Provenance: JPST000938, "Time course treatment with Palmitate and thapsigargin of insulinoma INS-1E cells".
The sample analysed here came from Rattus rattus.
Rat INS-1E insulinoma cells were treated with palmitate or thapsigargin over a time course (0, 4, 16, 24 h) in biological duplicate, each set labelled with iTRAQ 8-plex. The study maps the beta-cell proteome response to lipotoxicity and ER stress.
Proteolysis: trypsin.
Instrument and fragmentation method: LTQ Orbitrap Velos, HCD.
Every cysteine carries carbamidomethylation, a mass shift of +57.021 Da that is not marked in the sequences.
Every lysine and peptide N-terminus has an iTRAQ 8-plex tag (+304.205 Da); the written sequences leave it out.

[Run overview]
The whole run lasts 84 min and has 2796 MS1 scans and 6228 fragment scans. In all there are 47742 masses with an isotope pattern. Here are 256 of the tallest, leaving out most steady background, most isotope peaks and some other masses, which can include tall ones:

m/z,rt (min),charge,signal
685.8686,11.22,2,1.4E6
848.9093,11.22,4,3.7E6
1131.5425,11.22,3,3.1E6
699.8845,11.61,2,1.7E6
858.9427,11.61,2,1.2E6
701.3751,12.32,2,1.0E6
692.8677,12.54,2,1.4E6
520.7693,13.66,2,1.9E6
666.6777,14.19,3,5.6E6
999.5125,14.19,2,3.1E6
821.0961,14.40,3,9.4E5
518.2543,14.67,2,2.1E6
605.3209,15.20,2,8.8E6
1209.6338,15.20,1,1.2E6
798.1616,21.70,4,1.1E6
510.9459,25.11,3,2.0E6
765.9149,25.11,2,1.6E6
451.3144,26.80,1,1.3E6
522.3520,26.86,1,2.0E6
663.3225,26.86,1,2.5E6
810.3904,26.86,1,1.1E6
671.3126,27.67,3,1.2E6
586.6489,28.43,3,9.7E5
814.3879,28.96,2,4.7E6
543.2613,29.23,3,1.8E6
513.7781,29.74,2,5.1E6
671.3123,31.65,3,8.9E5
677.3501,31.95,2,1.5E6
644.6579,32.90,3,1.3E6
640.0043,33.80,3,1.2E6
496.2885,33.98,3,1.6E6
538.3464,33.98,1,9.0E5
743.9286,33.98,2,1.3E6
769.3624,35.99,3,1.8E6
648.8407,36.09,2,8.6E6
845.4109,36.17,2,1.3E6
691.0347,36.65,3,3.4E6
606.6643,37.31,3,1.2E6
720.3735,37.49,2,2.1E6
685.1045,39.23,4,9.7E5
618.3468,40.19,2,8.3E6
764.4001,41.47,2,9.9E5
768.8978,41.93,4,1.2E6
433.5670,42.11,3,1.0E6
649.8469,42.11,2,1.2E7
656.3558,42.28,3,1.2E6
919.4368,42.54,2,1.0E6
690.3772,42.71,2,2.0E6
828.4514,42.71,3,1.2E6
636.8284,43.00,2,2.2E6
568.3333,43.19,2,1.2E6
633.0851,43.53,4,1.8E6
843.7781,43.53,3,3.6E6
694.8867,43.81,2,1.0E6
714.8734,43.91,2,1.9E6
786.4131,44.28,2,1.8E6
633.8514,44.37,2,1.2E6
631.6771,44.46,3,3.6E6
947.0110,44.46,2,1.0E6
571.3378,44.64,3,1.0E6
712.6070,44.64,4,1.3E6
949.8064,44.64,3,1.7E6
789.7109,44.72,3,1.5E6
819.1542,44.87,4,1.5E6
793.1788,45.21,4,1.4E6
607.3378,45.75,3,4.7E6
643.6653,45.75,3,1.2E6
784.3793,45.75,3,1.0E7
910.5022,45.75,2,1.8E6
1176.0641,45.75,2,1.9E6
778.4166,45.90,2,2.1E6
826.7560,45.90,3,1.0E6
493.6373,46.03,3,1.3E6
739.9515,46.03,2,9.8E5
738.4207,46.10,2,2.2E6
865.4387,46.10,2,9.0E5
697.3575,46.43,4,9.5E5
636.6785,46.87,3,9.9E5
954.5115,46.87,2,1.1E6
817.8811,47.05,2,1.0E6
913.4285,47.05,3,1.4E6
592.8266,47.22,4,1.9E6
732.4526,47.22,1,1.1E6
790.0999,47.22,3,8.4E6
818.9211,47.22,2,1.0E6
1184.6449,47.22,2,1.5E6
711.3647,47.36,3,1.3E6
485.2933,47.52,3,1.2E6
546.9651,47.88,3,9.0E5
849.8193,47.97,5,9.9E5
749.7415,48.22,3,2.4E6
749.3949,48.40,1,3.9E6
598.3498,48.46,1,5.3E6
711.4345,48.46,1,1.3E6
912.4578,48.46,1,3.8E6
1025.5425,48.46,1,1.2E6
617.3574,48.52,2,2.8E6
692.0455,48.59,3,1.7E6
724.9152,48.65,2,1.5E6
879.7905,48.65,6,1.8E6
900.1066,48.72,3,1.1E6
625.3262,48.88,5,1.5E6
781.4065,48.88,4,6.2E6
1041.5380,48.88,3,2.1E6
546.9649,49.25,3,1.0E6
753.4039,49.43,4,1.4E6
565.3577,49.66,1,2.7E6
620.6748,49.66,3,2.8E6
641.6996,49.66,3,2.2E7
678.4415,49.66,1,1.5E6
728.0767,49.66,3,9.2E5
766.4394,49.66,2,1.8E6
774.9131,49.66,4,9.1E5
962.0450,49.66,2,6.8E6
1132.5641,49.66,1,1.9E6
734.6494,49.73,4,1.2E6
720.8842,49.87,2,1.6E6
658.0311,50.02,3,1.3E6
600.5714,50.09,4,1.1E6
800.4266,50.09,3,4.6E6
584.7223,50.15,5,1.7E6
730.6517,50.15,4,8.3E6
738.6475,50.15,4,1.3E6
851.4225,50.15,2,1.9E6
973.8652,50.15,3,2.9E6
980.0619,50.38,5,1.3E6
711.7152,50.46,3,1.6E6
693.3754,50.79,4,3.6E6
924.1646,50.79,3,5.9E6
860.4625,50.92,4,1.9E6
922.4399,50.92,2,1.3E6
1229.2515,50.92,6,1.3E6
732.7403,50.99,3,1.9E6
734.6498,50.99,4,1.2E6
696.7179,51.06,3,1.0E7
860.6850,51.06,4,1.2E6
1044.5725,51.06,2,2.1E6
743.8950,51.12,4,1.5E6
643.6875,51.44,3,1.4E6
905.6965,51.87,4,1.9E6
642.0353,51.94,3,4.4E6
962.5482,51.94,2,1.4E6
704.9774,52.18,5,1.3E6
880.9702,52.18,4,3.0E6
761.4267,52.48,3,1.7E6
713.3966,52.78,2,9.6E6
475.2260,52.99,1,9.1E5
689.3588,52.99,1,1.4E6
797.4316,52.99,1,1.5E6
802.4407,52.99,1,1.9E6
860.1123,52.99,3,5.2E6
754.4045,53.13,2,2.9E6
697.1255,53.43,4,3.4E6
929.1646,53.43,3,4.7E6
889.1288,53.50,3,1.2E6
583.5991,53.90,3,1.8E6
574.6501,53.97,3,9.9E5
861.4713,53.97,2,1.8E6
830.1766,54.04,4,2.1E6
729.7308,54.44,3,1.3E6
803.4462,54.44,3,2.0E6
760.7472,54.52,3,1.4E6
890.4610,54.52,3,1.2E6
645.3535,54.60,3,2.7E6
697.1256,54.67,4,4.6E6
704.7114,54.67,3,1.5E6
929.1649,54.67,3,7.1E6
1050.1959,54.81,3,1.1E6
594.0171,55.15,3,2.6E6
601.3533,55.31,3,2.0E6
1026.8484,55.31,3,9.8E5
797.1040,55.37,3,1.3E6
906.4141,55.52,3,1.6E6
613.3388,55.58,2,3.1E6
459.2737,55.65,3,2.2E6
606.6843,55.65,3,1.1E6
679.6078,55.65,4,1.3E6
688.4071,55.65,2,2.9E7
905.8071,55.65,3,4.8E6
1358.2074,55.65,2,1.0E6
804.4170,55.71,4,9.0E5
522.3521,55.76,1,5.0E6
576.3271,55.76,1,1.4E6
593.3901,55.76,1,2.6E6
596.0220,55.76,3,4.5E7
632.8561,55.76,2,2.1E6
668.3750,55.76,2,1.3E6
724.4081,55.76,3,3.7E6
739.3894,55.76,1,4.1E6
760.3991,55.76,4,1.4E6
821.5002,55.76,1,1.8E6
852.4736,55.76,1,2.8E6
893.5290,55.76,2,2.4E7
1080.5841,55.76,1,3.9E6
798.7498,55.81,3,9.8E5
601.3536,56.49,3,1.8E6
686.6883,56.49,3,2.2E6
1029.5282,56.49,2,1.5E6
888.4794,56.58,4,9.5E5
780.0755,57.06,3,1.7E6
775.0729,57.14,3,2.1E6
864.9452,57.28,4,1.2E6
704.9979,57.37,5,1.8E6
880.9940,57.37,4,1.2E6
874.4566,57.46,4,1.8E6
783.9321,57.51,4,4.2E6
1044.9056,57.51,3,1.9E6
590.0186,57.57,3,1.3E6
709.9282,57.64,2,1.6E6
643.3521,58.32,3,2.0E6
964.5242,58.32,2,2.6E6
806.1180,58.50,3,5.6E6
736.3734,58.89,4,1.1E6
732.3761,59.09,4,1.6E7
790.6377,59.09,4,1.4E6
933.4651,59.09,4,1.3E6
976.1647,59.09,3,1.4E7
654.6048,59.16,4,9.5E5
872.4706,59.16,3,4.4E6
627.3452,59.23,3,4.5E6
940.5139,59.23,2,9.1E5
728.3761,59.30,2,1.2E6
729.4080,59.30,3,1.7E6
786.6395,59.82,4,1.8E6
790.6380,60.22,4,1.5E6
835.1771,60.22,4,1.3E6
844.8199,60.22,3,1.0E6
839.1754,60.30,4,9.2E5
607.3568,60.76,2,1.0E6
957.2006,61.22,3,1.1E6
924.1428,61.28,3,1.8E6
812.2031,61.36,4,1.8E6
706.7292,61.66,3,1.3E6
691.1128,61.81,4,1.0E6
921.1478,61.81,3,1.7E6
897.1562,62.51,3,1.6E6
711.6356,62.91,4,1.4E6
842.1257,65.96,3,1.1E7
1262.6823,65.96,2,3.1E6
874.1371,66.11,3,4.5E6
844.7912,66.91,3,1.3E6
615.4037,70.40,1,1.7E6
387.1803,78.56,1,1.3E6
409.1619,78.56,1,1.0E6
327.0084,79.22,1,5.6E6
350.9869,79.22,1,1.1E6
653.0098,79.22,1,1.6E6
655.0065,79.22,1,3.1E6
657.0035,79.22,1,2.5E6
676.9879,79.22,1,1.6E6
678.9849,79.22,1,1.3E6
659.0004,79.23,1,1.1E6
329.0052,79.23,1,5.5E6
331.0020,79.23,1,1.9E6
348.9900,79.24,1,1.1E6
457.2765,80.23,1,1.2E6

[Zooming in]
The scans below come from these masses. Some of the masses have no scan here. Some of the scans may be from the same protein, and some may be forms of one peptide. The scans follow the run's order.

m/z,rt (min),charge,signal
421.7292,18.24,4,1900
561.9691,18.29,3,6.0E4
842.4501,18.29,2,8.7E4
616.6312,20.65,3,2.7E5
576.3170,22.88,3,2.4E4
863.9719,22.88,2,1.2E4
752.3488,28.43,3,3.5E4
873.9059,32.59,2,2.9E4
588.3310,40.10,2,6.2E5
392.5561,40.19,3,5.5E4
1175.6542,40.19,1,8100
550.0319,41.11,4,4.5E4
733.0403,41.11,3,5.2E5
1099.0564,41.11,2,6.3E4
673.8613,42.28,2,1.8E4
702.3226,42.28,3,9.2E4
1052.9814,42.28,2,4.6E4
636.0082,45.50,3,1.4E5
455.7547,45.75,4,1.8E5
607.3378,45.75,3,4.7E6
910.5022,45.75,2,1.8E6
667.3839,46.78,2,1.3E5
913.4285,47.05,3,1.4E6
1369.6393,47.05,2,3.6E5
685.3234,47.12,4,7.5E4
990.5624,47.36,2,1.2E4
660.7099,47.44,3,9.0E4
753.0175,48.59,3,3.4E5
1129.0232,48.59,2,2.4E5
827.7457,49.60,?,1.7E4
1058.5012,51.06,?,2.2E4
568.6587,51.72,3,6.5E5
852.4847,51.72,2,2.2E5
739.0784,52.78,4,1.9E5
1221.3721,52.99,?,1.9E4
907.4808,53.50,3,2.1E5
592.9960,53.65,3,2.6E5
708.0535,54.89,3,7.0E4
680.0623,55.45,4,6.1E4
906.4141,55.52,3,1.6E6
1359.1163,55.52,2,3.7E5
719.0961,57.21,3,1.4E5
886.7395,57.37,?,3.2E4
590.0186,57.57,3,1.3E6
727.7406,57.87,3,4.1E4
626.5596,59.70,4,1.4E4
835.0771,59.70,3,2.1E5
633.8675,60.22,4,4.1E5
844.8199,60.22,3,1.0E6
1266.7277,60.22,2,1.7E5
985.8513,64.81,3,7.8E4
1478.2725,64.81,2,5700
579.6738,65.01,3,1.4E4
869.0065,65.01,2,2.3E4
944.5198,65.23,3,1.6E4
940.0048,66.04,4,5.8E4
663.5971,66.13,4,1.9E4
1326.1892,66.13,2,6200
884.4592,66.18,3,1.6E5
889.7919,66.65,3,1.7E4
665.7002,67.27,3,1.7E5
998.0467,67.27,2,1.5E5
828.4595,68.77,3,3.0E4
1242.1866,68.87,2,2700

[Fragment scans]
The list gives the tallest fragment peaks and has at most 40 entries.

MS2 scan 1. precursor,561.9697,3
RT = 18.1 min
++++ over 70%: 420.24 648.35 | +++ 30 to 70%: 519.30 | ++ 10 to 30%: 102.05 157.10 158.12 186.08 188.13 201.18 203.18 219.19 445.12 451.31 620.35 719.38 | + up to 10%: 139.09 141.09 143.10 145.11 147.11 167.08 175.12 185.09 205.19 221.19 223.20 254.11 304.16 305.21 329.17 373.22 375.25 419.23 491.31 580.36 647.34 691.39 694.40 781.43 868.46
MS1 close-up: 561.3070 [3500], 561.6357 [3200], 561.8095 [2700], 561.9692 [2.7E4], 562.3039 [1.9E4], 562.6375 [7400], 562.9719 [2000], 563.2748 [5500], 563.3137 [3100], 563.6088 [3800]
Ions assigned:
420.24: b_1
648.35: b_3
519.30: b_2
719.38: b_4
451.31: y_1
620.35: a_3
157.10: internal PS-CO
102.05: imm(E)
491.31: a_2
185.09: internal PS
167.08: internal PS-H2O
580.36: y_2
305.21: tag ion
691.39: a_4
868.46: y_5
694.40: y_3
781.43: y_4
Proposed peptide: DVEAPSSNEK, 99%

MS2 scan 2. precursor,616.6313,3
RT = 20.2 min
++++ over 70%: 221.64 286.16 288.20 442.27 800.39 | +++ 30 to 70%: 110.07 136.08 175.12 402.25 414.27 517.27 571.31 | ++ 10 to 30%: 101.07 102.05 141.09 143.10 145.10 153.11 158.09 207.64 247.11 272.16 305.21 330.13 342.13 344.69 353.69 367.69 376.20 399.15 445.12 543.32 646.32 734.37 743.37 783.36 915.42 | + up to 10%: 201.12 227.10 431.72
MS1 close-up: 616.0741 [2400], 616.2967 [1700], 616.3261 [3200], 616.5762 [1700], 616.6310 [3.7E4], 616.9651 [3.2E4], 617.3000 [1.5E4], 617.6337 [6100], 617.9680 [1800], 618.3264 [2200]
Ions assigned: no ion series assigned
Proposed peptide: unidentified

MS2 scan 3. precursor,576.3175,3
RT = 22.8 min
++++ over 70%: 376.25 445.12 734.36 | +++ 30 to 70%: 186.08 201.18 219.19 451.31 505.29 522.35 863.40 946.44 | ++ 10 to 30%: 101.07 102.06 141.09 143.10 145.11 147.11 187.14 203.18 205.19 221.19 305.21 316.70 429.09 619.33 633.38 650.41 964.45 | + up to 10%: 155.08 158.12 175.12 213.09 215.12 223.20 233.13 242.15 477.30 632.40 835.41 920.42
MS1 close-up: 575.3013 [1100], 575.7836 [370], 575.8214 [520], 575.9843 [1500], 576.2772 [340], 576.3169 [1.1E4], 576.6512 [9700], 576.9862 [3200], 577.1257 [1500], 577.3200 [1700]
Ions assigned:
734.36: b_4
376.25: b_1
451.31: y_1
522.35: y_2
505.29: b_2
863.40: b_5
946.44: b_6-H2O
619.33: b_3
633.38: y_3-NH3
102.06: imm(E)
101.07: imm(Q)
964.45: b_6
305.21: tag ion
650.41: y_3
835.41: a_5
477.30: a_2
242.15: internal LQ
632.40: y_3-H2O
Proposed peptide: AENDETLQAK, 99%

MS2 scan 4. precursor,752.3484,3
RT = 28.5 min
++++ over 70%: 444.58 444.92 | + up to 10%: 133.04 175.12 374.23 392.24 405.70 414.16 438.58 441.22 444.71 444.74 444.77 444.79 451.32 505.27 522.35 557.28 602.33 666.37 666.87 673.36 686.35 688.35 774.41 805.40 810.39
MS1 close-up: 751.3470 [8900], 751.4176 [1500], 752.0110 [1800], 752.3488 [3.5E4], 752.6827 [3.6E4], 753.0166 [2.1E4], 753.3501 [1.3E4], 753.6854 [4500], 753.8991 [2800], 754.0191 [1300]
Ions assigned:
602.33: y_6
392.24: b_1
673.36: y_7
774.41: y_8
175.12: y_1
133.04: imm(C(cam))
805.40: b_5
505.27: y_5
Proposed peptide: SPSNDCLDCQTAPSSGVR, 90%

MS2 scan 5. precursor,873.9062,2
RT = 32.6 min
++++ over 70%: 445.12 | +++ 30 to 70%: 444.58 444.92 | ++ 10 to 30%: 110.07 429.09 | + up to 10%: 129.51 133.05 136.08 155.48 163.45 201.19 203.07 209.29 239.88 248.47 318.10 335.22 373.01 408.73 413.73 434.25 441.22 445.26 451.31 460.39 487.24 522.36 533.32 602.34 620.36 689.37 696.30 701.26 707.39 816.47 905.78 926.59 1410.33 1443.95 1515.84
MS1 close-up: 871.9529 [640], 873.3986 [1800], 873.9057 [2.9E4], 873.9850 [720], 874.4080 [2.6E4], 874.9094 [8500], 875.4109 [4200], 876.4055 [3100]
Ions assigned: no ion series assigned
Proposed peptide: not identified

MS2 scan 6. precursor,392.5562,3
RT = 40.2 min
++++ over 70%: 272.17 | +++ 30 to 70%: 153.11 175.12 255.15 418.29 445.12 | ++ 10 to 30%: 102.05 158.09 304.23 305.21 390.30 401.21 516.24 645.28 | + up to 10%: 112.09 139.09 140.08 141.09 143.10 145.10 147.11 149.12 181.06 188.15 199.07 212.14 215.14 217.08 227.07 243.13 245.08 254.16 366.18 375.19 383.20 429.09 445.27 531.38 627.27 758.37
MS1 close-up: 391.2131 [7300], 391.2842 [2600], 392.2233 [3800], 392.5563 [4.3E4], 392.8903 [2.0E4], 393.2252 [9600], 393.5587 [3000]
Ions assigned:
272.17: y_2
418.29: b_1
175.12: y_1
255.15: y_2-NH3
645.28: y_5
516.24: y_4
401.21: y_3
102.05: imm(E)
305.21: tag ion
158.09: y_1-NH3
390.30: a_1
215.14: internal LE-CO
383.20: y_3-H2O
627.27: y_5-H2O
254.16: y_2-H2O
227.07: internal ED-H2O
758.37: y_6
112.09: imm(R-NH3)
531.38: b_2
245.08: internal ED
243.13: internal LE
217.08: internal ED-CO
Proposed peptide: LLEDEPR, 99%

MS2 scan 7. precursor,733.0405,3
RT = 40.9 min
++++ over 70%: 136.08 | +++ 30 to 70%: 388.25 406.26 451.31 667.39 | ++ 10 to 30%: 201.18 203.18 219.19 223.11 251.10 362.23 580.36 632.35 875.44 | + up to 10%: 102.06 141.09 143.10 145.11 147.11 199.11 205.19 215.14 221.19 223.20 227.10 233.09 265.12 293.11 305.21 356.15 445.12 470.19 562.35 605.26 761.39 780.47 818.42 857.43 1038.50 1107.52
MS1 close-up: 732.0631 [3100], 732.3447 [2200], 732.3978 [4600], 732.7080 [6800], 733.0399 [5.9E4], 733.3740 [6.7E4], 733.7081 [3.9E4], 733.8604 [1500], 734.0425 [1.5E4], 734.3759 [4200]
Ions assigned:
136.08: imm(Y)
406.26: b_1
667.39: y_3
451.31: y_1
875.44: b_6
223.11: internal YS-CO
580.36: y_2
251.10: internal YS
632.35: b_3
780.47: y_4
293.11: internal YE
761.39: b_4
227.10: internal PE
1107.52: b_8-H2O
305.21: tag ion
356.15: internal PEE
102.06: imm(E)
818.42: b_5
233.09: internal YS-H2O
265.12: internal YE-CO
562.35: y_2-H2O
857.43: b_6-H2O
1038.50: b_7
470.19: internal PEEGG
199.11: internal PE-CO
Proposed peptide: TPEEGGYSYEISEK, 99%

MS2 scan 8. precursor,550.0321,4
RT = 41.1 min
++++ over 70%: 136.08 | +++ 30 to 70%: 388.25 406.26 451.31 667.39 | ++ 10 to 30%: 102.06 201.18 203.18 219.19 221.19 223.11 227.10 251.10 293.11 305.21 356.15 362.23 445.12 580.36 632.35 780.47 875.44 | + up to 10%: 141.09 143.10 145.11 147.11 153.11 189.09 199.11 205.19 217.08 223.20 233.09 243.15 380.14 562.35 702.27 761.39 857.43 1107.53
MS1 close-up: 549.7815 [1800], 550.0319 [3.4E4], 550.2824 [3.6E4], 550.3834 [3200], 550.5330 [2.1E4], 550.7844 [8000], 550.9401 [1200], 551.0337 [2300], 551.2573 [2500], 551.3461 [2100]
The same neutral mass as scan 7, at another charge and at about the same time. Recurring here: scan 7's b_1, b_3, b_4, b_6, y_1, y_2, y_3 and y_4.
Ions assigned:
136.08: imm(Y)
451.31: y_1
406.26: b_1
667.39: y_3
102.06: imm(E)
580.36: y_2
223.11: internal YS-CO
227.10: internal PE
875.44: b_6
632.35: b_3
780.47: y_4
356.15: internal PEE
305.21: tag ion
293.11: internal YE
251.10: internal YS
189.09: internal SE-CO
1107.53: b_8-H2O
199.11: internal PE-CO
562.35: y_2-H2O
761.39: b_4
857.43: b_6-H2O
217.08: internal SE
380.14: internal SYE
233.09: internal YS-H2O
Proposed peptide: TPEEGGYSYEISEK, 99%

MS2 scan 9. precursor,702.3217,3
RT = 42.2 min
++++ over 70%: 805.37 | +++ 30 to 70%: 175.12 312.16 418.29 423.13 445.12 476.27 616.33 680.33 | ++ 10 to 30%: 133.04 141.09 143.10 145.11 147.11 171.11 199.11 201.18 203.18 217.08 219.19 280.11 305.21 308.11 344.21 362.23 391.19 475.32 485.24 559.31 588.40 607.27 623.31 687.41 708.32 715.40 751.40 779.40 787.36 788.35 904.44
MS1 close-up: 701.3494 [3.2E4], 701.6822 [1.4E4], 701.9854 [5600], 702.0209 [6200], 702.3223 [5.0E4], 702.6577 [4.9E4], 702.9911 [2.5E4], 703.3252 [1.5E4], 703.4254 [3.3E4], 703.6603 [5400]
Ions assigned:
805.37: y_7
476.27: b_2
680.33: b_4
312.16: internal DVP
175.12: y_1
423.13: internal CFD
616.33: b_4-CH4SO
280.11: internal CF-CO
708.32: y_6
133.04: imm(C(cam))
779.40: b_5
607.27: y_5
391.19: y_3
904.44: y_8
751.40: a_5
623.31: b_3
362.23: b_1
787.36: y_7-H2O
715.40: b_5-CH4SO
199.11: internal PT
171.11: internal PT-CO
305.21: tag ion
308.11: internal CF
788.35: y_7-H2O iso1
217.08: internal SE
559.31: b_3-CH4SO
Proposed peptide: GNM(ox)GVCFDVPTSESER, 99%

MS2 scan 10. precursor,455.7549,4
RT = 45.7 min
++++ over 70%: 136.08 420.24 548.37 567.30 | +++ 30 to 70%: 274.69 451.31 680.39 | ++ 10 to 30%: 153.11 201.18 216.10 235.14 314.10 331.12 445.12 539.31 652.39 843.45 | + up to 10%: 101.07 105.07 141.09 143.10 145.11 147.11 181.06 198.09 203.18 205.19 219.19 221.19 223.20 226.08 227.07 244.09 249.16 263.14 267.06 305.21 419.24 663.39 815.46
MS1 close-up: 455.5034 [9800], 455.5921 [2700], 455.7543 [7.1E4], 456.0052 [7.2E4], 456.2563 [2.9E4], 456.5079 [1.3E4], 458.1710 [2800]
Ions assigned:
420.24: b_1
567.30: b_2
136.08: imm(Y)
548.37: y_2
451.31: y_1
680.39: b_3
274.69: y_2^2+
235.14: internal YV-CO
539.31: a_2
843.45: b_4
331.12: internal SQD
216.10: internal SQ
652.39: a_3
263.14: internal YV
244.09: internal QD
305.21: tag ion
815.46: a_4
663.39: y_3
101.07: imm(Q)
198.09: internal SQ-H2O
Proposed peptide: DFIYVSQDPK, 99%

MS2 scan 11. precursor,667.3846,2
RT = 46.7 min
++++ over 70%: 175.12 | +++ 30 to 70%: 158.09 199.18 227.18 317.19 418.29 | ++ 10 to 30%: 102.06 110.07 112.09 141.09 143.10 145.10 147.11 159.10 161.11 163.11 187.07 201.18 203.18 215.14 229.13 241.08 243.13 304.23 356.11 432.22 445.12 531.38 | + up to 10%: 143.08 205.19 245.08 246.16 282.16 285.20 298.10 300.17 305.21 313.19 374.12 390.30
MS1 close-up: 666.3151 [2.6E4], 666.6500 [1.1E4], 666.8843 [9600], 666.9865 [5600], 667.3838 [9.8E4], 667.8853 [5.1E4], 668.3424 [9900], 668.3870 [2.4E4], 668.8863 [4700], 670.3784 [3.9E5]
Ions assigned:
175.12: y_1
317.19: y_3
158.09: y_1-NH3
199.18: internal LL-CO
418.29: b_1
227.18: internal LL
356.11: internal EED-H2O
229.13: y_2-NH3
243.13: internal LE
215.14: internal LE-CO
531.38: b_2
112.09: imm(R-NH3)
187.07: internal DA
432.22: y_4
102.06: imm(E)
245.08: internal ED
300.17: y_3-NH3
246.16: y_2
143.08: internal AA
374.12: internal EED
305.21: tag ion
390.30: a_1
Proposed peptide: LLLEEDAAR, 99%

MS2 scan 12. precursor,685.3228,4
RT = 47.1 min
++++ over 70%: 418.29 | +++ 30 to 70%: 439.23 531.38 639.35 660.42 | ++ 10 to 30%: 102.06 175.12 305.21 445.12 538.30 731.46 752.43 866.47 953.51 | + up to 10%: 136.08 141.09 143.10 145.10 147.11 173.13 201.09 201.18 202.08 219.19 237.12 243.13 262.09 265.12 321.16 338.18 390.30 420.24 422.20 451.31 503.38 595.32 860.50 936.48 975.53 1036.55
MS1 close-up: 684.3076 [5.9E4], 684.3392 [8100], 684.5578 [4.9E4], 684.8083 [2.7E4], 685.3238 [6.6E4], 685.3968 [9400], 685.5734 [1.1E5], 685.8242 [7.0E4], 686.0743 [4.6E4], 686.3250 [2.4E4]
Ions assigned:
418.29: b_1
639.35: y_5
531.38: b_2
660.42: b_3
439.23: y_3
538.30: y_4
175.12: y_1
102.06: imm(E)
752.43: y_6
731.46: b_4
953.51: y_8
305.21: tag ion
866.47: y_7
136.08: imm(Y)
338.18: y_2
390.30: a_1
860.50: b_5
975.53: b_6
321.16: y_2-NH3
422.20: y_3-NH3
243.13: internal IE
201.09: internal EA
503.38: a_2
237.12: internal TY-CO
1036.55: y_9-CH4SO
262.09: internal NM(ox)
936.48: y_8-NH3
202.08: internal SN
265.12: internal TY
Proposed peptide: LIEAEDNM(ox)NCQM(ox)SNITVTYR, 99%

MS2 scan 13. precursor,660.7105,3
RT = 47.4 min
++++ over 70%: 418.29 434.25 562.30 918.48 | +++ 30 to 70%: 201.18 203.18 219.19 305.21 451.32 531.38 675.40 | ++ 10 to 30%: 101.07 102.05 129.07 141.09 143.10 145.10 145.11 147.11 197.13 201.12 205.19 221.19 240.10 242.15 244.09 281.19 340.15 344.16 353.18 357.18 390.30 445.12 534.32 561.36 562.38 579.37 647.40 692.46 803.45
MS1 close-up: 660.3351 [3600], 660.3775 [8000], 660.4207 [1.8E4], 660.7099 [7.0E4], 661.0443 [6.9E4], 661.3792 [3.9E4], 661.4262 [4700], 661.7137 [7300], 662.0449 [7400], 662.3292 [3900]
Ions assigned:
918.48: b_5
434.25: b_1
451.32: y_1
675.40: b_3
305.21: tag ion
101.07: imm(Q)
803.45: b_4
579.37: y_2
244.09: internal QD
102.05: imm(E)
357.18: internal LQD
561.36: y_2-H2O
242.15: internal QL
647.40: a_3
534.32: a_2
692.46: y_3
Proposed peptide: EQLQDLEQLQK, 99%

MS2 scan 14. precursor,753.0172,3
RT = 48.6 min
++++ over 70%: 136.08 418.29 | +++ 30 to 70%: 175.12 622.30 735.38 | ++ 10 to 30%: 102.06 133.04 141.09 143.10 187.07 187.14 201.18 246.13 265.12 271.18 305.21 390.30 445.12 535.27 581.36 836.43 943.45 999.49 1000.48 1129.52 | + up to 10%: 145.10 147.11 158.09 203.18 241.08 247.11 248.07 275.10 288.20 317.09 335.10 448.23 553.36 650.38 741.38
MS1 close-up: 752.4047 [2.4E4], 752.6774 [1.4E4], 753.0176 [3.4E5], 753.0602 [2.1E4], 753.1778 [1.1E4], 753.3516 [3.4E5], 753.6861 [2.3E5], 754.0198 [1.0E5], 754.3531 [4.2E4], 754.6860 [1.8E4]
Ions assigned:
136.08: imm(Y)
418.29: b_1
622.30: y_5
175.12: y_1
735.38: y_6
581.36: b_2
836.43: y_7
133.04: imm(C(cam))
102.06: imm(E)
535.27: y_4
305.21: tag ion
390.30: a_1
187.07: internal GE
265.12: internal YT
1000.48: b_6
999.49: y_8
271.18: y_2-NH3
943.45: b_5
1129.52: b_7
247.11: internal YT-H2O
317.09: internal SSC-H2O
248.07: internal CS
553.36: a_2
741.38: b_3
288.20: y_2
158.09: y_1-NH3
448.23: y_3
335.10: internal SSC
Proposed peptide: IYCSDGEEYTISSCIR, 99%

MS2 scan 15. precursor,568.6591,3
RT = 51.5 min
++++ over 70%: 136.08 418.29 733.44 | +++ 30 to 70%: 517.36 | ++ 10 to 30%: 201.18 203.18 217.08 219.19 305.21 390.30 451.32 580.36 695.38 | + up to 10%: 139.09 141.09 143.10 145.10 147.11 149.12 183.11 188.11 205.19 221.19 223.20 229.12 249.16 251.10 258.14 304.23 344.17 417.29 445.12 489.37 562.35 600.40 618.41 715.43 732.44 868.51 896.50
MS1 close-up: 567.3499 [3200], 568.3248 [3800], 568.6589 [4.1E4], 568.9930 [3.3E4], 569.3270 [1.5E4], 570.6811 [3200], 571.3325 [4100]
Ions assigned:
418.29: b_1
136.08: imm(Y)
733.44: b_4
517.36: b_2
451.32: y_1
695.38: y_3
580.36: y_2
305.21: tag ion
217.08: internal TD
390.30: a_1
562.35: y_2-H2O
896.50: b_5
600.40: b_3-H2O
489.37: a_2
868.51: a_5
618.41: b_3
715.43: b_4-H2O
229.12: internal LD
Proposed peptide: LVTDYLDEK, 99%

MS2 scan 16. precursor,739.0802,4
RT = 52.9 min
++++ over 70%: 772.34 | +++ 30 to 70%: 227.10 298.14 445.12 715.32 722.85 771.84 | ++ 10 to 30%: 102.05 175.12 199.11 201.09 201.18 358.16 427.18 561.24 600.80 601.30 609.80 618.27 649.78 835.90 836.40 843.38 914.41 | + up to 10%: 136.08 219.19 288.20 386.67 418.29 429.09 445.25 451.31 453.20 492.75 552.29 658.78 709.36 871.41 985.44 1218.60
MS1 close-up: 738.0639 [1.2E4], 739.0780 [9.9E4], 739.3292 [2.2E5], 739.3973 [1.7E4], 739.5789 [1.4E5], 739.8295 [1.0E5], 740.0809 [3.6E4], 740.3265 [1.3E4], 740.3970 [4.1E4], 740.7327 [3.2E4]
Ions assigned:
772.34: y_7
227.10: internal PE
722.85: b_9-H3PO4^2+
715.32: y_6
771.84: b_9^2+
298.14: internal PEA
843.38: y_8
358.16: y_6^2+
199.11: internal PE-CO
609.80: b_7-H3PO4^2+
201.09: internal EA
175.12: y_1
618.27: y_5
427.18: internal EPEA
836.40: b_11-H3PO4^2+ iso1
914.41: y_9
835.90: b_11-H3PO4^2+
561.24: y_4
102.05: imm(E)
985.44: y_10
871.41: b_12-H3PO4^2+
492.75: b_5-H3PO4^2+
453.20: internal PEPE
386.67: y_7^2+
1218.60: b_7-H3PO4
Proposed peptide: RFS(ph)FCFSPEPEAEAAAGPGPCER, 65% / RFSFCFS(ph)PEPEAEAAAGPGPCER, 25%

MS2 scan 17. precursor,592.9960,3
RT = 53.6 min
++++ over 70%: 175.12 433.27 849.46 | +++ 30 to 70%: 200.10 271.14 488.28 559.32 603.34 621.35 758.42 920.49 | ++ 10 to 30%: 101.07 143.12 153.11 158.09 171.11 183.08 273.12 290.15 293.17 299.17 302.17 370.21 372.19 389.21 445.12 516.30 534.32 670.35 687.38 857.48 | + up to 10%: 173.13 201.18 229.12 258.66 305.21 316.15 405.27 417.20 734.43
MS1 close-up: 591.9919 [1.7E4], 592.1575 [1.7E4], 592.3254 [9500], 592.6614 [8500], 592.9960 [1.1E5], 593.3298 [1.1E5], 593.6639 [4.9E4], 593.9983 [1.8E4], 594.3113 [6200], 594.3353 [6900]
Ions assigned:
849.46: b_5
175.12: y_1
433.27: b_1
758.42: y_7
559.32: y_5
920.49: b_6
200.10: internal AQ
488.28: y_4
621.35: b_3
603.34: b_3-H2O
271.14: internal AQA
389.21: y_3
687.38: y_6
273.12: y_2-NH3
534.32: b_2
302.17: internal TSL
670.35: y_6-NH3
516.30: b_2-H2O
143.12: internal AV-CO
171.11: internal AV
372.19: y_3-NH3
299.17: internal VAQ
290.15: y_2
158.09: y_1-NH3
101.07: imm(Q)
857.48: y_8
370.21: internal AVAQ
305.21: tag ion
229.12: internal LD
734.43: b_4
405.27: a_1
417.20: internal TSLD
316.15: internal SLD
Proposed peptide: QTSLDAVAQAVVDR, 99%

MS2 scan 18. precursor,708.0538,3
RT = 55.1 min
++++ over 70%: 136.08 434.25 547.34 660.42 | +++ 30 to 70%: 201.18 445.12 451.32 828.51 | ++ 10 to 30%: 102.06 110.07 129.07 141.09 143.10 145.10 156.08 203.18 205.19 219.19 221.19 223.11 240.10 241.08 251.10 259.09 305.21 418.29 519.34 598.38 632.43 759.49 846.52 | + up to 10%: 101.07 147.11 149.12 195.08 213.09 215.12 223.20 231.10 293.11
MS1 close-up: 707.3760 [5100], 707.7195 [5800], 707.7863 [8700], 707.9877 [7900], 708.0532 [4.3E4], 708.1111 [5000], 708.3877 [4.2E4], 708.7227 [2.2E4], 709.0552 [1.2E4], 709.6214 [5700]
Ions assigned:
547.34: b_2
660.42: b_3
434.25: b_1
136.08: imm(Y)
451.32: y_1
828.51: b_5-H2O
759.49: b_4
223.11: internal SY-CO
598.38: y_2
241.08: internal EE-H2O
102.06: imm(E)
519.34: a_2
632.43: a_3
259.09: internal EE
846.52: b_5
305.21: tag ion
251.10: internal SY
293.11: internal YE
101.07: imm(Q)
Proposed peptide: ELLVSYEEEQFK, 99%

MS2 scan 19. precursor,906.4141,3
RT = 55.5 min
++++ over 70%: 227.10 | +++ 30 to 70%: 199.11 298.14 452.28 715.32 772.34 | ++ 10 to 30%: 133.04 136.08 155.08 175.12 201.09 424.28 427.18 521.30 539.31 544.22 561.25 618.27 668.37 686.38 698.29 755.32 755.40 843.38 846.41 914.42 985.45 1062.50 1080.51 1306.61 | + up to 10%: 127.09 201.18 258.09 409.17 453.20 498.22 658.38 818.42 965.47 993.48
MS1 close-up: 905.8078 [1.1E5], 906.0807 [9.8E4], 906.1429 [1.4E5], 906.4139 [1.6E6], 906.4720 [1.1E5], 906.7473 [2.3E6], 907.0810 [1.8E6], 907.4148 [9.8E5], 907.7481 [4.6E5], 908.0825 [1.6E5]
Ions assigned:
227.10: internal PE
199.11: internal PE-CO
298.14: internal PEA
772.34: y_7
715.32: y_6
452.28: b_1
843.38: y_8
427.18: internal EPEA
846.41: b_4
539.31: b_2
175.12: y_1
201.09: internal EA
686.38: b_3
914.42: y_9
521.30: b_2-H2O
1080.51: b_6
985.45: y_10
618.27: y_5
755.32: y_7-NH3
668.37: b_3-H2O
424.28: a_1
133.04: imm(C(cam))
561.25: y_4
1062.50: b_6-H2O
1306.61: b_8
698.29: y_6-NH3
544.22: y_4-NH3
155.08: internal GP
818.42: a_4
658.38: a_3
993.48: b_5
258.09: internal PC
965.47: a_5
127.09: internal GP-CO
498.22: internal PEAEA
453.20: internal PEPE
Proposed peptide: FSFCFSPEPEAEAAAGPGPCER, 99%

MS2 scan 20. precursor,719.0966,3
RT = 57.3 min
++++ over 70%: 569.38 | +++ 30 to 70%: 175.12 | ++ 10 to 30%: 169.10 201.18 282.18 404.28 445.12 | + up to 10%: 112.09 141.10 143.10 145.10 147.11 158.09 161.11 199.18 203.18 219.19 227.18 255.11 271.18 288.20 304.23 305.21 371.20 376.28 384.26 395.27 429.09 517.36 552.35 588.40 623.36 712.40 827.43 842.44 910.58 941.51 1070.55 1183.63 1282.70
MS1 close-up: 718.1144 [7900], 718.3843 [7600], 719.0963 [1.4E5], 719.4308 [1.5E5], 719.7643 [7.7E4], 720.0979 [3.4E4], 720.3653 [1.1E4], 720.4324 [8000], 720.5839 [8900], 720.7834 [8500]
Ions assigned:
569.38: y_5
175.12: y_1
404.28: b_1
282.18: internal PAL
169.10: internal PA
552.35: y_5-NH3
517.36: b_2
305.21: tag ion
271.18: y_2-NH3
376.28: a_1
158.09: y_1-NH3
141.10: internal PA-CO
588.40: b_3
371.20: internal N(deam)RV
199.18: internal IL-CO
623.36: b_9^2+
288.20: y_2
384.26: y_3-NH3
112.09: imm(R-NH3)
395.27: internal PALL
910.58: y_8
227.18: internal IL
Proposed peptide: VIAATN(deam)RVDILDPALLR, 80%

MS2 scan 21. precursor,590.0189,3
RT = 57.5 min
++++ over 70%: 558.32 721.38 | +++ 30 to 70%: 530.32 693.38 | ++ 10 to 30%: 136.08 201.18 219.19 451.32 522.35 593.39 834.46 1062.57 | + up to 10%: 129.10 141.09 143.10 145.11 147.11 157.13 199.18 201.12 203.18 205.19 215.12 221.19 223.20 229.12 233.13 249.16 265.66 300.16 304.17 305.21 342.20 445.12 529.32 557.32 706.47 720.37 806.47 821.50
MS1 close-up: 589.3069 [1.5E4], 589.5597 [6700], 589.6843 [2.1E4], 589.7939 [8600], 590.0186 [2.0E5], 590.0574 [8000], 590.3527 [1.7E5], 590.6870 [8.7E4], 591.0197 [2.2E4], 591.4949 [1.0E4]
Ions assigned: no ion series assigned
Proposed peptide: not identified

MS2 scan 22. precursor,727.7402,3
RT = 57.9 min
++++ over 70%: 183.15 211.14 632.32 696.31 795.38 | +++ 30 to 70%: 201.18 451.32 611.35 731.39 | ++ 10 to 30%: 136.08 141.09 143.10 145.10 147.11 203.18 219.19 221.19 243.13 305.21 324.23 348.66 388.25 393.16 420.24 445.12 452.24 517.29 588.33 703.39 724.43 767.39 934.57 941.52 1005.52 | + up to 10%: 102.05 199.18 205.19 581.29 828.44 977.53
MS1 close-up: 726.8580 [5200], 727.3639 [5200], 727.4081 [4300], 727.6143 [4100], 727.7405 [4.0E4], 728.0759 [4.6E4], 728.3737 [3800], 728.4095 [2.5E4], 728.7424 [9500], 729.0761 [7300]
Ions assigned:
696.31: b_3
795.38: b_4
632.32: b_3-CH4SO
611.35: y_2
451.32: y_1
731.39: b_4-CH4SO
724.43: y_3
1005.52: b_6
452.24: b_1
934.57: y_5
767.39: a_4
941.52: b_6-CH4SO
324.23: internal PLL
305.21: tag ion
517.29: b_2-CH4SO
828.44: b_5-CH4SO
102.05: imm(E)
581.29: b_2
977.53: a_6
Proposed peptide: M(ox)EDVPLLEPLICK, 99%

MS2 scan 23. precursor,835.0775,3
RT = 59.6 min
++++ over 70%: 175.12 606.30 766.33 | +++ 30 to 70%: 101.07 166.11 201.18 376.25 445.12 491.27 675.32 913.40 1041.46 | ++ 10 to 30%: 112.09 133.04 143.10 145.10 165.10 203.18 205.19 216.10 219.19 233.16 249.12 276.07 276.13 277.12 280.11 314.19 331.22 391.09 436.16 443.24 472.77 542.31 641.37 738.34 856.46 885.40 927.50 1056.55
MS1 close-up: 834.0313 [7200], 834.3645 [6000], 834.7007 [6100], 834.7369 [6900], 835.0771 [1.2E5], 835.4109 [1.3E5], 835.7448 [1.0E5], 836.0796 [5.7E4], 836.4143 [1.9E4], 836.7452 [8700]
Ions assigned:
175.12: y_1
766.33: b_4
606.30: b_3
491.27: b_2
376.25: b_1
1041.46: b_6
101.07: imm(Q)
913.40: b_5
166.11: y_2^2+
133.04: imm(C(cam))
276.13: internal FQ
738.34: a_4
331.22: y_2
927.50: y_8-NH3
277.12: internal FE
112.09: imm(R-NH3)
542.31: y_4-NH3
314.19: y_2-NH3
472.77: y_8^2+
885.40: a_5
216.10: internal SQ
856.46: y_7-NH3
276.07: internal DC
436.16: internal CFQ
641.37: y_5-NH3
391.09: internal DDC
1056.55: y_9-NH3
249.12: internal FE-CO
443.24: y_3-NH3
Proposed peptide: ADDCFQLFEEASQVVERR, 99%

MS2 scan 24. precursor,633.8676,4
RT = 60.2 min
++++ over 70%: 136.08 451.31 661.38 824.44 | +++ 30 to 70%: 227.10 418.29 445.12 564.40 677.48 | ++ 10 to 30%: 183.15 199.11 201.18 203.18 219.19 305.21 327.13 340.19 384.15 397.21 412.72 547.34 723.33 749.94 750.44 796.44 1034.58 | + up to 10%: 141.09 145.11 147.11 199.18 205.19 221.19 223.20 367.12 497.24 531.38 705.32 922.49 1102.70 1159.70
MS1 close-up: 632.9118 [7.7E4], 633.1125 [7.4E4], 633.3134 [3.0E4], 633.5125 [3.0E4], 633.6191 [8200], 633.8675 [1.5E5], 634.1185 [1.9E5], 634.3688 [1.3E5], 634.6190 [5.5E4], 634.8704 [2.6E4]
Ions assigned:
661.38: b_3
824.44: b_4
136.08: imm(Y)
451.31: y_1
564.40: y_2
418.29: b_1
227.10: internal PE
677.48: y_3
1034.58: b_6
547.34: b_2
796.44: a_4
384.15: internal GPND
750.44: y_11^2+ iso1
199.11: internal PE-CO
340.19: internal IPE
327.13: internal PND
749.94: y_11^2+
305.21: tag ion
397.21: internal PELG
1159.70: y_8
Proposed peptide: LENYPIPELGPNDVLLK, 99%

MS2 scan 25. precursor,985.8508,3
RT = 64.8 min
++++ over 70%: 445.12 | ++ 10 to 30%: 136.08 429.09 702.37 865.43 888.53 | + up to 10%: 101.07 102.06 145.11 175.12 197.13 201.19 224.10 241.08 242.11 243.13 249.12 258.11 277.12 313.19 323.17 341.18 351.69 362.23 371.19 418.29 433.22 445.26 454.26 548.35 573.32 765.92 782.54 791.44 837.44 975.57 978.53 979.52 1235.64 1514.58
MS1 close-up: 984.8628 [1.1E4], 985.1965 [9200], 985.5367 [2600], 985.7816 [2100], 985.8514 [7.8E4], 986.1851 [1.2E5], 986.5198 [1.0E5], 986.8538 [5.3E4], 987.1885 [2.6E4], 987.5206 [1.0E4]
Ions assigned:
702.37: b_4
865.43: b_5
136.08: imm(Y)
888.53: y_8
362.23: b_1
978.53: b_6
175.12: y_1
975.57: y_9
341.18: internal PGSV
102.06: imm(E)
224.10: internal SPG-H2O
548.35: y_4
979.52: b_6 iso1
242.11: internal SPG
1235.64: b_8
837.44: a_5
573.32: b_3
371.19: internal IQE
454.26: internal PGSVI
101.07: imm(Q)
Proposed peptide: GPNEYIQEIEFENLSPGSVIIFR, 90%

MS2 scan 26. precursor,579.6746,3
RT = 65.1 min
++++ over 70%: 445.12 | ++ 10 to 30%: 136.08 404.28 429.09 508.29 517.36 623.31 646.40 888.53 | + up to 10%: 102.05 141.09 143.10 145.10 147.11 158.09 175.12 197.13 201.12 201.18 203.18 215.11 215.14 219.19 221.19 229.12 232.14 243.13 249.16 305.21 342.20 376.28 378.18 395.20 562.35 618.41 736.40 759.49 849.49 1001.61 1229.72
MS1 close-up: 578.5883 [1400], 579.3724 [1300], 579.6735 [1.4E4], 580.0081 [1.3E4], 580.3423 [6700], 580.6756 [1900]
Ions assigned:
404.28: b_1
646.40: b_3
508.29: y_4
517.36: b_2
888.53: b_5
623.31: y_5
136.08: imm(Y)
102.05: imm(E)
736.40: y_6
175.12: y_1
243.13: internal LE
759.49: b_4
342.20: internal ILD
215.14: internal LE-CO
395.20: y_3
378.18: y_3-NH3
229.12: internal LD
305.21: tag ion
158.09: y_1-NH3
201.12: internal LD-CO
1229.72: b_8
376.28: a_1
1001.61: b_6
215.11: y_2-NH3
618.41: a_3
232.14: y_2
849.49: y_7
Proposed peptide: VLELEILDLYGR, 99%

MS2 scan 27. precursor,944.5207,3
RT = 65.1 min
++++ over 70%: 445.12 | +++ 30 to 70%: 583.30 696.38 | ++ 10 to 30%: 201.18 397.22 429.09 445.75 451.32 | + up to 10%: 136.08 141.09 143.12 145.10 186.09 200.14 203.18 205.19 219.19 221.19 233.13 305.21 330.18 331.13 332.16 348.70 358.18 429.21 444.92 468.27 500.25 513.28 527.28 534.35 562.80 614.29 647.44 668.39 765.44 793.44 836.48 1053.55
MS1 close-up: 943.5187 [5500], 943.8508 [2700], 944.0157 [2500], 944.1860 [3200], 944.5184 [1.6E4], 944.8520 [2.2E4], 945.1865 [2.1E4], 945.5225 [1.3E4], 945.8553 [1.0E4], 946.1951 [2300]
Ions assigned:
696.38: b_3
583.30: b_2
451.32: y_1
429.21: internal PPYA
614.29: internal PPYAAN
136.08: imm(Y)
1053.55: b_6
793.44: b_4
331.13: internal SQD
534.35: y_2-CH4SO
468.27: b_1
647.44: y_3-CH4SO
668.39: a_3
358.18: internal PPY
500.25: internal PPYAA
765.44: a_4
305.21: tag ion
332.16: internal PYA
Proposed peptide: YDLPPYAANIVAVSQDVLM(ox)K, 90%

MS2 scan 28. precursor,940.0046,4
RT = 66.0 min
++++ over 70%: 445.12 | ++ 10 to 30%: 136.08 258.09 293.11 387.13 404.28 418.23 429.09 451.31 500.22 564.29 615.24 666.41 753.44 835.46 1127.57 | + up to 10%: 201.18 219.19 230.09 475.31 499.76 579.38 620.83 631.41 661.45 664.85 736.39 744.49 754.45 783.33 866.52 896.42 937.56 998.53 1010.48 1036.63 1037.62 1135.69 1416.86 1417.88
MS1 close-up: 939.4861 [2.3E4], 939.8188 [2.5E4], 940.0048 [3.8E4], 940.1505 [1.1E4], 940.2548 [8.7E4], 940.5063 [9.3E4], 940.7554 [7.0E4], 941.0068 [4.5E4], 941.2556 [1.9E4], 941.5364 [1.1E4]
Ions assigned:
835.46: b_5
615.24: internal PCEID
387.13: internal PCE
1127.57: b_7
404.28: b_1
451.31: y_1
136.08: imm(Y)
753.44: y_4
666.41: y_3
736.39: b_4
998.53: b_6
937.56: y_6
1036.63: y_7
1135.69: y_8
475.31: b_2
1417.88: y_11 iso1
866.52: y_5
579.38: y_2
1416.86: y_11
754.45: y_4 iso1
Proposed peptide: VAM(ox)NVYELSSAAGLPCEIDPALVVALSSQK, 99%

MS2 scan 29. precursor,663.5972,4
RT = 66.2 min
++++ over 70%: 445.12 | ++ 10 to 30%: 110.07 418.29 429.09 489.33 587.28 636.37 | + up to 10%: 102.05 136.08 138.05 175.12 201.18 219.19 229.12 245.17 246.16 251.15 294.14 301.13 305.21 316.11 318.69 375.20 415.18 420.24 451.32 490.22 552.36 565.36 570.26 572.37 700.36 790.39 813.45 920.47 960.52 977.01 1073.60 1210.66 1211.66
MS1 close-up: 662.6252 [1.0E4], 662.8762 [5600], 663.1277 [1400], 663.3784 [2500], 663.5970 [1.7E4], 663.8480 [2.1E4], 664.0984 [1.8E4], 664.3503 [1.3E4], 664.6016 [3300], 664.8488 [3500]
Ions assigned:
489.33: b_2
418.29: b_1
587.28: y_5
636.37: b_3
110.07: imm(H)
960.52: y_8
375.20: y_3
246.16: y_2
1073.60: y_9
175.12: y_1
813.45: y_7
305.21: tag ion
700.36: y_6
316.11: internal EDA
102.05: imm(E)
572.37: b_3-CH4SO
415.18: internal VEDA
251.15: internal HL
229.12: internal VE
1211.66: y_10 iso1
570.26: y_5-NH3
301.13: internal YH
136.08: imm(Y)
490.22: y_4
294.14: y_5^2+
1210.66: y_10
Proposed peptide: LAM(ox)VEDAVEYHLFLIPDEAR, 99%

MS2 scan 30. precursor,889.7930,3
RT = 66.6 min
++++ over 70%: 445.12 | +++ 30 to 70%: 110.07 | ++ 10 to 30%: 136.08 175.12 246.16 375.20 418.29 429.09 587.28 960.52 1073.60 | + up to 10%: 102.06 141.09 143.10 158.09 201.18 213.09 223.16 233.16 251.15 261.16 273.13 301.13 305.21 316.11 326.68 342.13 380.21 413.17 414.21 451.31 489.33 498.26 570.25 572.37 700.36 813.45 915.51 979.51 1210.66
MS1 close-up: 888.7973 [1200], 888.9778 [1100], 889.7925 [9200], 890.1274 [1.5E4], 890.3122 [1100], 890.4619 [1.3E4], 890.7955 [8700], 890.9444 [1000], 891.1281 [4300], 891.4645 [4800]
Compared with scan 29, this peptide measures about 16.00 Da heavier. Shared peaks include scan 29's y_2, y_3, y_5, y_6, y_7, y_8, y_9 and y_10.
Ions assigned:
110.07: imm(H)
375.20: y_3
960.52: y_8
246.16: y_2
587.28: y_5
136.08: imm(Y)
418.29: b_1
175.12: y_1
1073.60: y_9
813.45: y_7
570.25: y_5-NH3
489.33: b_2
342.13: internal PDE
301.13: internal YH
261.16: internal LF
316.11: internal EDA
700.36: y_6
223.16: internal HL-CO
213.09: internal PD
251.15: internal HL
413.17: internal PDEA
273.13: internal YH-CO
158.09: y_1-NH3
102.06: imm(E)
414.21: internal YHL
1210.66: y_10
233.16: internal LF-CO
305.21: tag ion
Proposed peptide: LAM(diox)VEDAVEYHLFLIPDEAR, 90%

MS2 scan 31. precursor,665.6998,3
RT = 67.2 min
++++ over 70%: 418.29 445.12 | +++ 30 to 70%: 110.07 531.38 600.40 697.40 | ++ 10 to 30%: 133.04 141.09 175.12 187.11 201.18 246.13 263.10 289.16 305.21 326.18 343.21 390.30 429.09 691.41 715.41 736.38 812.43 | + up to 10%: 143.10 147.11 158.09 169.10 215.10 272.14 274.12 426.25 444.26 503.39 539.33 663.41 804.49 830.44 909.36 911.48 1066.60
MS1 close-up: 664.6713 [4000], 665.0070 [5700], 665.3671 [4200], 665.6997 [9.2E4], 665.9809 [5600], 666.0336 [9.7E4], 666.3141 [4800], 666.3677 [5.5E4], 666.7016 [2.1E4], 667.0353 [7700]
Ions assigned:
418.29: b_1
531.38: b_2
697.40: y_7-H2O
691.41: b_3
175.12: y_1
133.04: imm(C(cam))
326.18: y_3-NH3
343.21: y_3
187.11: internal DV-CO
305.21: tag ion
812.43: y_8-H2O
246.13: internal LC-CO
390.30: a_1
263.10: internal FD
715.41: y_7
804.49: b_4
444.26: y_4
426.25: y_4-H2O
274.12: internal LC
663.41: a_3
539.33: y_5-H2O
158.09: y_1-NH3
830.44: y_8
1066.60: b_6
911.48: y_9-H2O
503.39: a_2
215.10: internal DV
169.10: internal PA
Proposed peptide: ILCLFDVDGTLTPAR, 99%

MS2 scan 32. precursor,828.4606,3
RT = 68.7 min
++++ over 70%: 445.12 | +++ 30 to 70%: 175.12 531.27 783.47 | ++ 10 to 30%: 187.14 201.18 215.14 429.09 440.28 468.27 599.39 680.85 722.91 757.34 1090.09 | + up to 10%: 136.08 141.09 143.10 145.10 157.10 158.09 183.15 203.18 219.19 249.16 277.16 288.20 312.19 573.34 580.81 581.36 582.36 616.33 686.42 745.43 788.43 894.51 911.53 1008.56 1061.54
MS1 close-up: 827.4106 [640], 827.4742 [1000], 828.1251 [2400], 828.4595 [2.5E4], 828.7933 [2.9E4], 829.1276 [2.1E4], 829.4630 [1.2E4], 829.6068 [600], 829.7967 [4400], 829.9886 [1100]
Ions assigned:
175.12: y_1
783.47: y_7
468.27: b_1
599.39: y_5
440.28: a_1
582.36: y_5-NH3
1061.54: b_6
136.08: imm(Y)
911.53: y_8
581.36: b_2
894.51: y_8-NH3
158.09: y_1-NH3
686.42: y_6
312.19: internal PLT
288.20: y_2
1008.56: y_18^2+
Proposed peptide: YLTLEDVAELVQPSPLTLR + a sodium ion in place of a proton (+21.982 Da) (site open), 90%

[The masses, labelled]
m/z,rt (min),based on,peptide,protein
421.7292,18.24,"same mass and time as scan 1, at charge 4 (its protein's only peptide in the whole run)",DVEAPSSNEK,Npc1 (rests on one peptide)
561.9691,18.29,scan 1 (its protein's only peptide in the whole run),DVEAPSSNEK,Npc1 (rests on one peptide)
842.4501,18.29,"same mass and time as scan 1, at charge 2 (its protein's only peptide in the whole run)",DVEAPSSNEK,Npc1 (rests on one peptide)
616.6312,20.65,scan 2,unlabelled,-
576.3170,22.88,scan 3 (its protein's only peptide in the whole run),AENDETLQAK,"Treacher Collins Franceschetti syndrome 1, homolog (Predicted), isoform CRA_a (A6IXE0) (rests on one peptide)"
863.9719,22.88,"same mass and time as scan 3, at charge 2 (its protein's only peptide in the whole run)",AENDETLQAK,"Treacher Collins Franceschetti syndrome 1, homolog (Predicted), isoform CRA_a (A6IXE0) (rests on one peptide)"
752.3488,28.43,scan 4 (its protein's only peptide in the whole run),SPSNDCLDCQTAPSSGVR,Fam135a (rests on one peptide)
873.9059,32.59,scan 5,unlabelled,-
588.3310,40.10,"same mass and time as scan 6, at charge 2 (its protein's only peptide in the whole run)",LLEDEPR,smctf-1 (rests on one peptide)
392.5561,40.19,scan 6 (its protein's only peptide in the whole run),LLEDEPR,smctf-1 (rests on one peptide)
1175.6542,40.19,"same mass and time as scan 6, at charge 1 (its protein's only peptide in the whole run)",LLEDEPR,smctf-1 (rests on one peptide)
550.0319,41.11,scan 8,TPEEGGYSYEISEK,Map1b
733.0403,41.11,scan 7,TPEEGGYSYEISEK,Map1b
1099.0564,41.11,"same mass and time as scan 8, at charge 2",TPEEGGYSYEISEK,Map1b
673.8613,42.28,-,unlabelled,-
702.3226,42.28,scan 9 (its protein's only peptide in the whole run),GNM(ox)GVCFDVPTSESER,Ddx50 (rests on one peptide)
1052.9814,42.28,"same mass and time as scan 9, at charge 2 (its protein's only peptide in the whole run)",GNM(ox)GVCFDVPTSESER,Ddx50 (rests on one peptide)
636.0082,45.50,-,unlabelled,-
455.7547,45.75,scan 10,DFIYVSQDPK,Hadhb
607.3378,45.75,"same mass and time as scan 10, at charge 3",DFIYVSQDPK,Hadhb
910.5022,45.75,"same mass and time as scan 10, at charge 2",DFIYVSQDPK,Hadhb
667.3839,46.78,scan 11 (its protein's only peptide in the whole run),LLLEEDAAR,Inpp4a (rests on one peptide)
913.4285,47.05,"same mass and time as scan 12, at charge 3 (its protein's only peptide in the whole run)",LIEAEDNM(ox)NCQM(ox)SNITVTYR,Snrpd3 (rests on one peptide)
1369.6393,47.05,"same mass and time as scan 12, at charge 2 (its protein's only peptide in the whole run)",LIEAEDNM(ox)NCQM(ox)SNITVTYR,Snrpd3 (rests on one peptide)
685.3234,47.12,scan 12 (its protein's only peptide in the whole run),LIEAEDNM(ox)NCQM(ox)SNITVTYR,Snrpd3 (rests on one peptide)
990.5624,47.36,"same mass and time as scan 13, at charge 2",EQLQDLEQLQK,Numa1
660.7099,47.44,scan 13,EQLQDLEQLQK,Numa1
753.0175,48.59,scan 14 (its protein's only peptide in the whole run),IYCSDGEEYTISSCIR,Abitram (rests on one peptide)
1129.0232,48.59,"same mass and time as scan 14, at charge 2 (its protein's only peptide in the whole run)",IYCSDGEEYTISSCIR,Abitram (rests on one peptide)
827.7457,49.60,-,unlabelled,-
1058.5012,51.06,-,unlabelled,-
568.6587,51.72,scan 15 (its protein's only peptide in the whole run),LVTDYLDEK,Tbcd (rests on one peptide)
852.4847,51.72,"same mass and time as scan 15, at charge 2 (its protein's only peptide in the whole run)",LVTDYLDEK,Tbcd (rests on one peptide)
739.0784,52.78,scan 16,RFS(ph)FCFSPEPEAEAAAGPGPCER (site uncertain),Sqstm1
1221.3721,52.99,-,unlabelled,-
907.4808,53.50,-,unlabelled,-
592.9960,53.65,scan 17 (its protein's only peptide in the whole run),QTSLDAVAQAVVDR,Tab1 (rests on one peptide)
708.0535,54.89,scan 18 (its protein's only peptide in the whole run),ELLVSYEEEQFK,Las1l (rests on one peptide)
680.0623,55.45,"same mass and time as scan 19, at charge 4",FSFCFSPEPEAEAAAGPGPCER,Sqstm1
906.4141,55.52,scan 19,FSFCFSPEPEAEAAAGPGPCER,Sqstm1
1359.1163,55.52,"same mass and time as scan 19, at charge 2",FSFCFSPEPEAEAAAGPGPCER,Sqstm1
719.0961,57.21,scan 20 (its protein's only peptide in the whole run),VIAATN(deam)RVDILDPALLR (uncertain),"Psmc3, if the peptide is right (rests on one peptide)"
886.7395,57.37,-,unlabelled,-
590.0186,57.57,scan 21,unlabelled,-
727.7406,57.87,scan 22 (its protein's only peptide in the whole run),M(ox)EDVPLLEPLICK,Wdr20 (rests on one peptide)
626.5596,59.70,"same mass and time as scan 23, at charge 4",ADDCFQLFEEASQVVERR,Syne1
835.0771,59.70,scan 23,ADDCFQLFEEASQVVERR,Syne1
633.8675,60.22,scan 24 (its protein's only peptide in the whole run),LENYPIPELGPNDVLLK,Sord (rests on one peptide)
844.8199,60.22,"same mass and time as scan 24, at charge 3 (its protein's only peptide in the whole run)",LENYPIPELGPNDVLLK,Sord (rests on one peptide)
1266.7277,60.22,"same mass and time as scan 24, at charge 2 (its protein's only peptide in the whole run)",LENYPIPELGPNDVLLK,Sord (rests on one peptide)
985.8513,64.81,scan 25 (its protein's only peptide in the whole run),GPNEYIQEIEFENLSPGSVIIFR,Agl (rests on one peptide)
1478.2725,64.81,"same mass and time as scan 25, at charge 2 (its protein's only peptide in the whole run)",GPNEYIQEIEFENLSPGSVIIFR,Agl (rests on one peptide)
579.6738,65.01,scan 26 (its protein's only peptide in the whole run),VLELEILDLYGR,Tsc1 (rests on one peptide)
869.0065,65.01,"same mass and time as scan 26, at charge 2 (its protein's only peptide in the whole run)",VLELEILDLYGR,Tsc1 (rests on one peptide)
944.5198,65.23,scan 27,YDLPPYAANIVAVSQDVLM(ox)K,Ipo13
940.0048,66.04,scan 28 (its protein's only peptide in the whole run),VAM(ox)NVYELSSAAGLPCEIDPALVVALSSQK,Nckap1 (rests on one peptide)
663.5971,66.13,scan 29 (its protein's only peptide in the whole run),LAM(ox)VEDAVEYHLFLIPDEAR,Ecd (rests on one peptide)
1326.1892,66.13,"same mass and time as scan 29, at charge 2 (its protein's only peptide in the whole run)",LAM(ox)VEDAVEYHLFLIPDEAR,Ecd (rests on one peptide)
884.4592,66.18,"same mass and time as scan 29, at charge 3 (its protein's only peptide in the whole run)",LAM(ox)VEDAVEYHLFLIPDEAR,Ecd (rests on one peptide)
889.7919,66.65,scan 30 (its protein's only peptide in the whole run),LAM(diox)VEDAVEYHLFLIPDEAR,Ecd (rests on one peptide)
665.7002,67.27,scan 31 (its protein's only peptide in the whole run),ILCLFDVDGTLTPAR,Pmm1 (rests on one peptide)
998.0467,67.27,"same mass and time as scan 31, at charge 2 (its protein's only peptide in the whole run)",ILCLFDVDGTLTPAR,Pmm1 (rests on one peptide)
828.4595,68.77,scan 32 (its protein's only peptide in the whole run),"YLTLEDVAELVQPSPLTLR, carrying a sodium ion in place of a proton (+21.982 Da) at an undetermined site",Tpp1 (rests on one peptide)
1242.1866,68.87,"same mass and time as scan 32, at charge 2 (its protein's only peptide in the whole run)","YLTLEDVAELVQPSPLTLR, carrying a sodium ion in place of a proton (+21.982 Da) at an undetermined site",Tpp1 (rests on one peptide)

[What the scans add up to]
- Scans 16 and 19: 2 peptides of Sequestosome-1 (Sqstm1, O08623, Rattus norvegicus). These scans cover residues 22-44 of its 439 residues.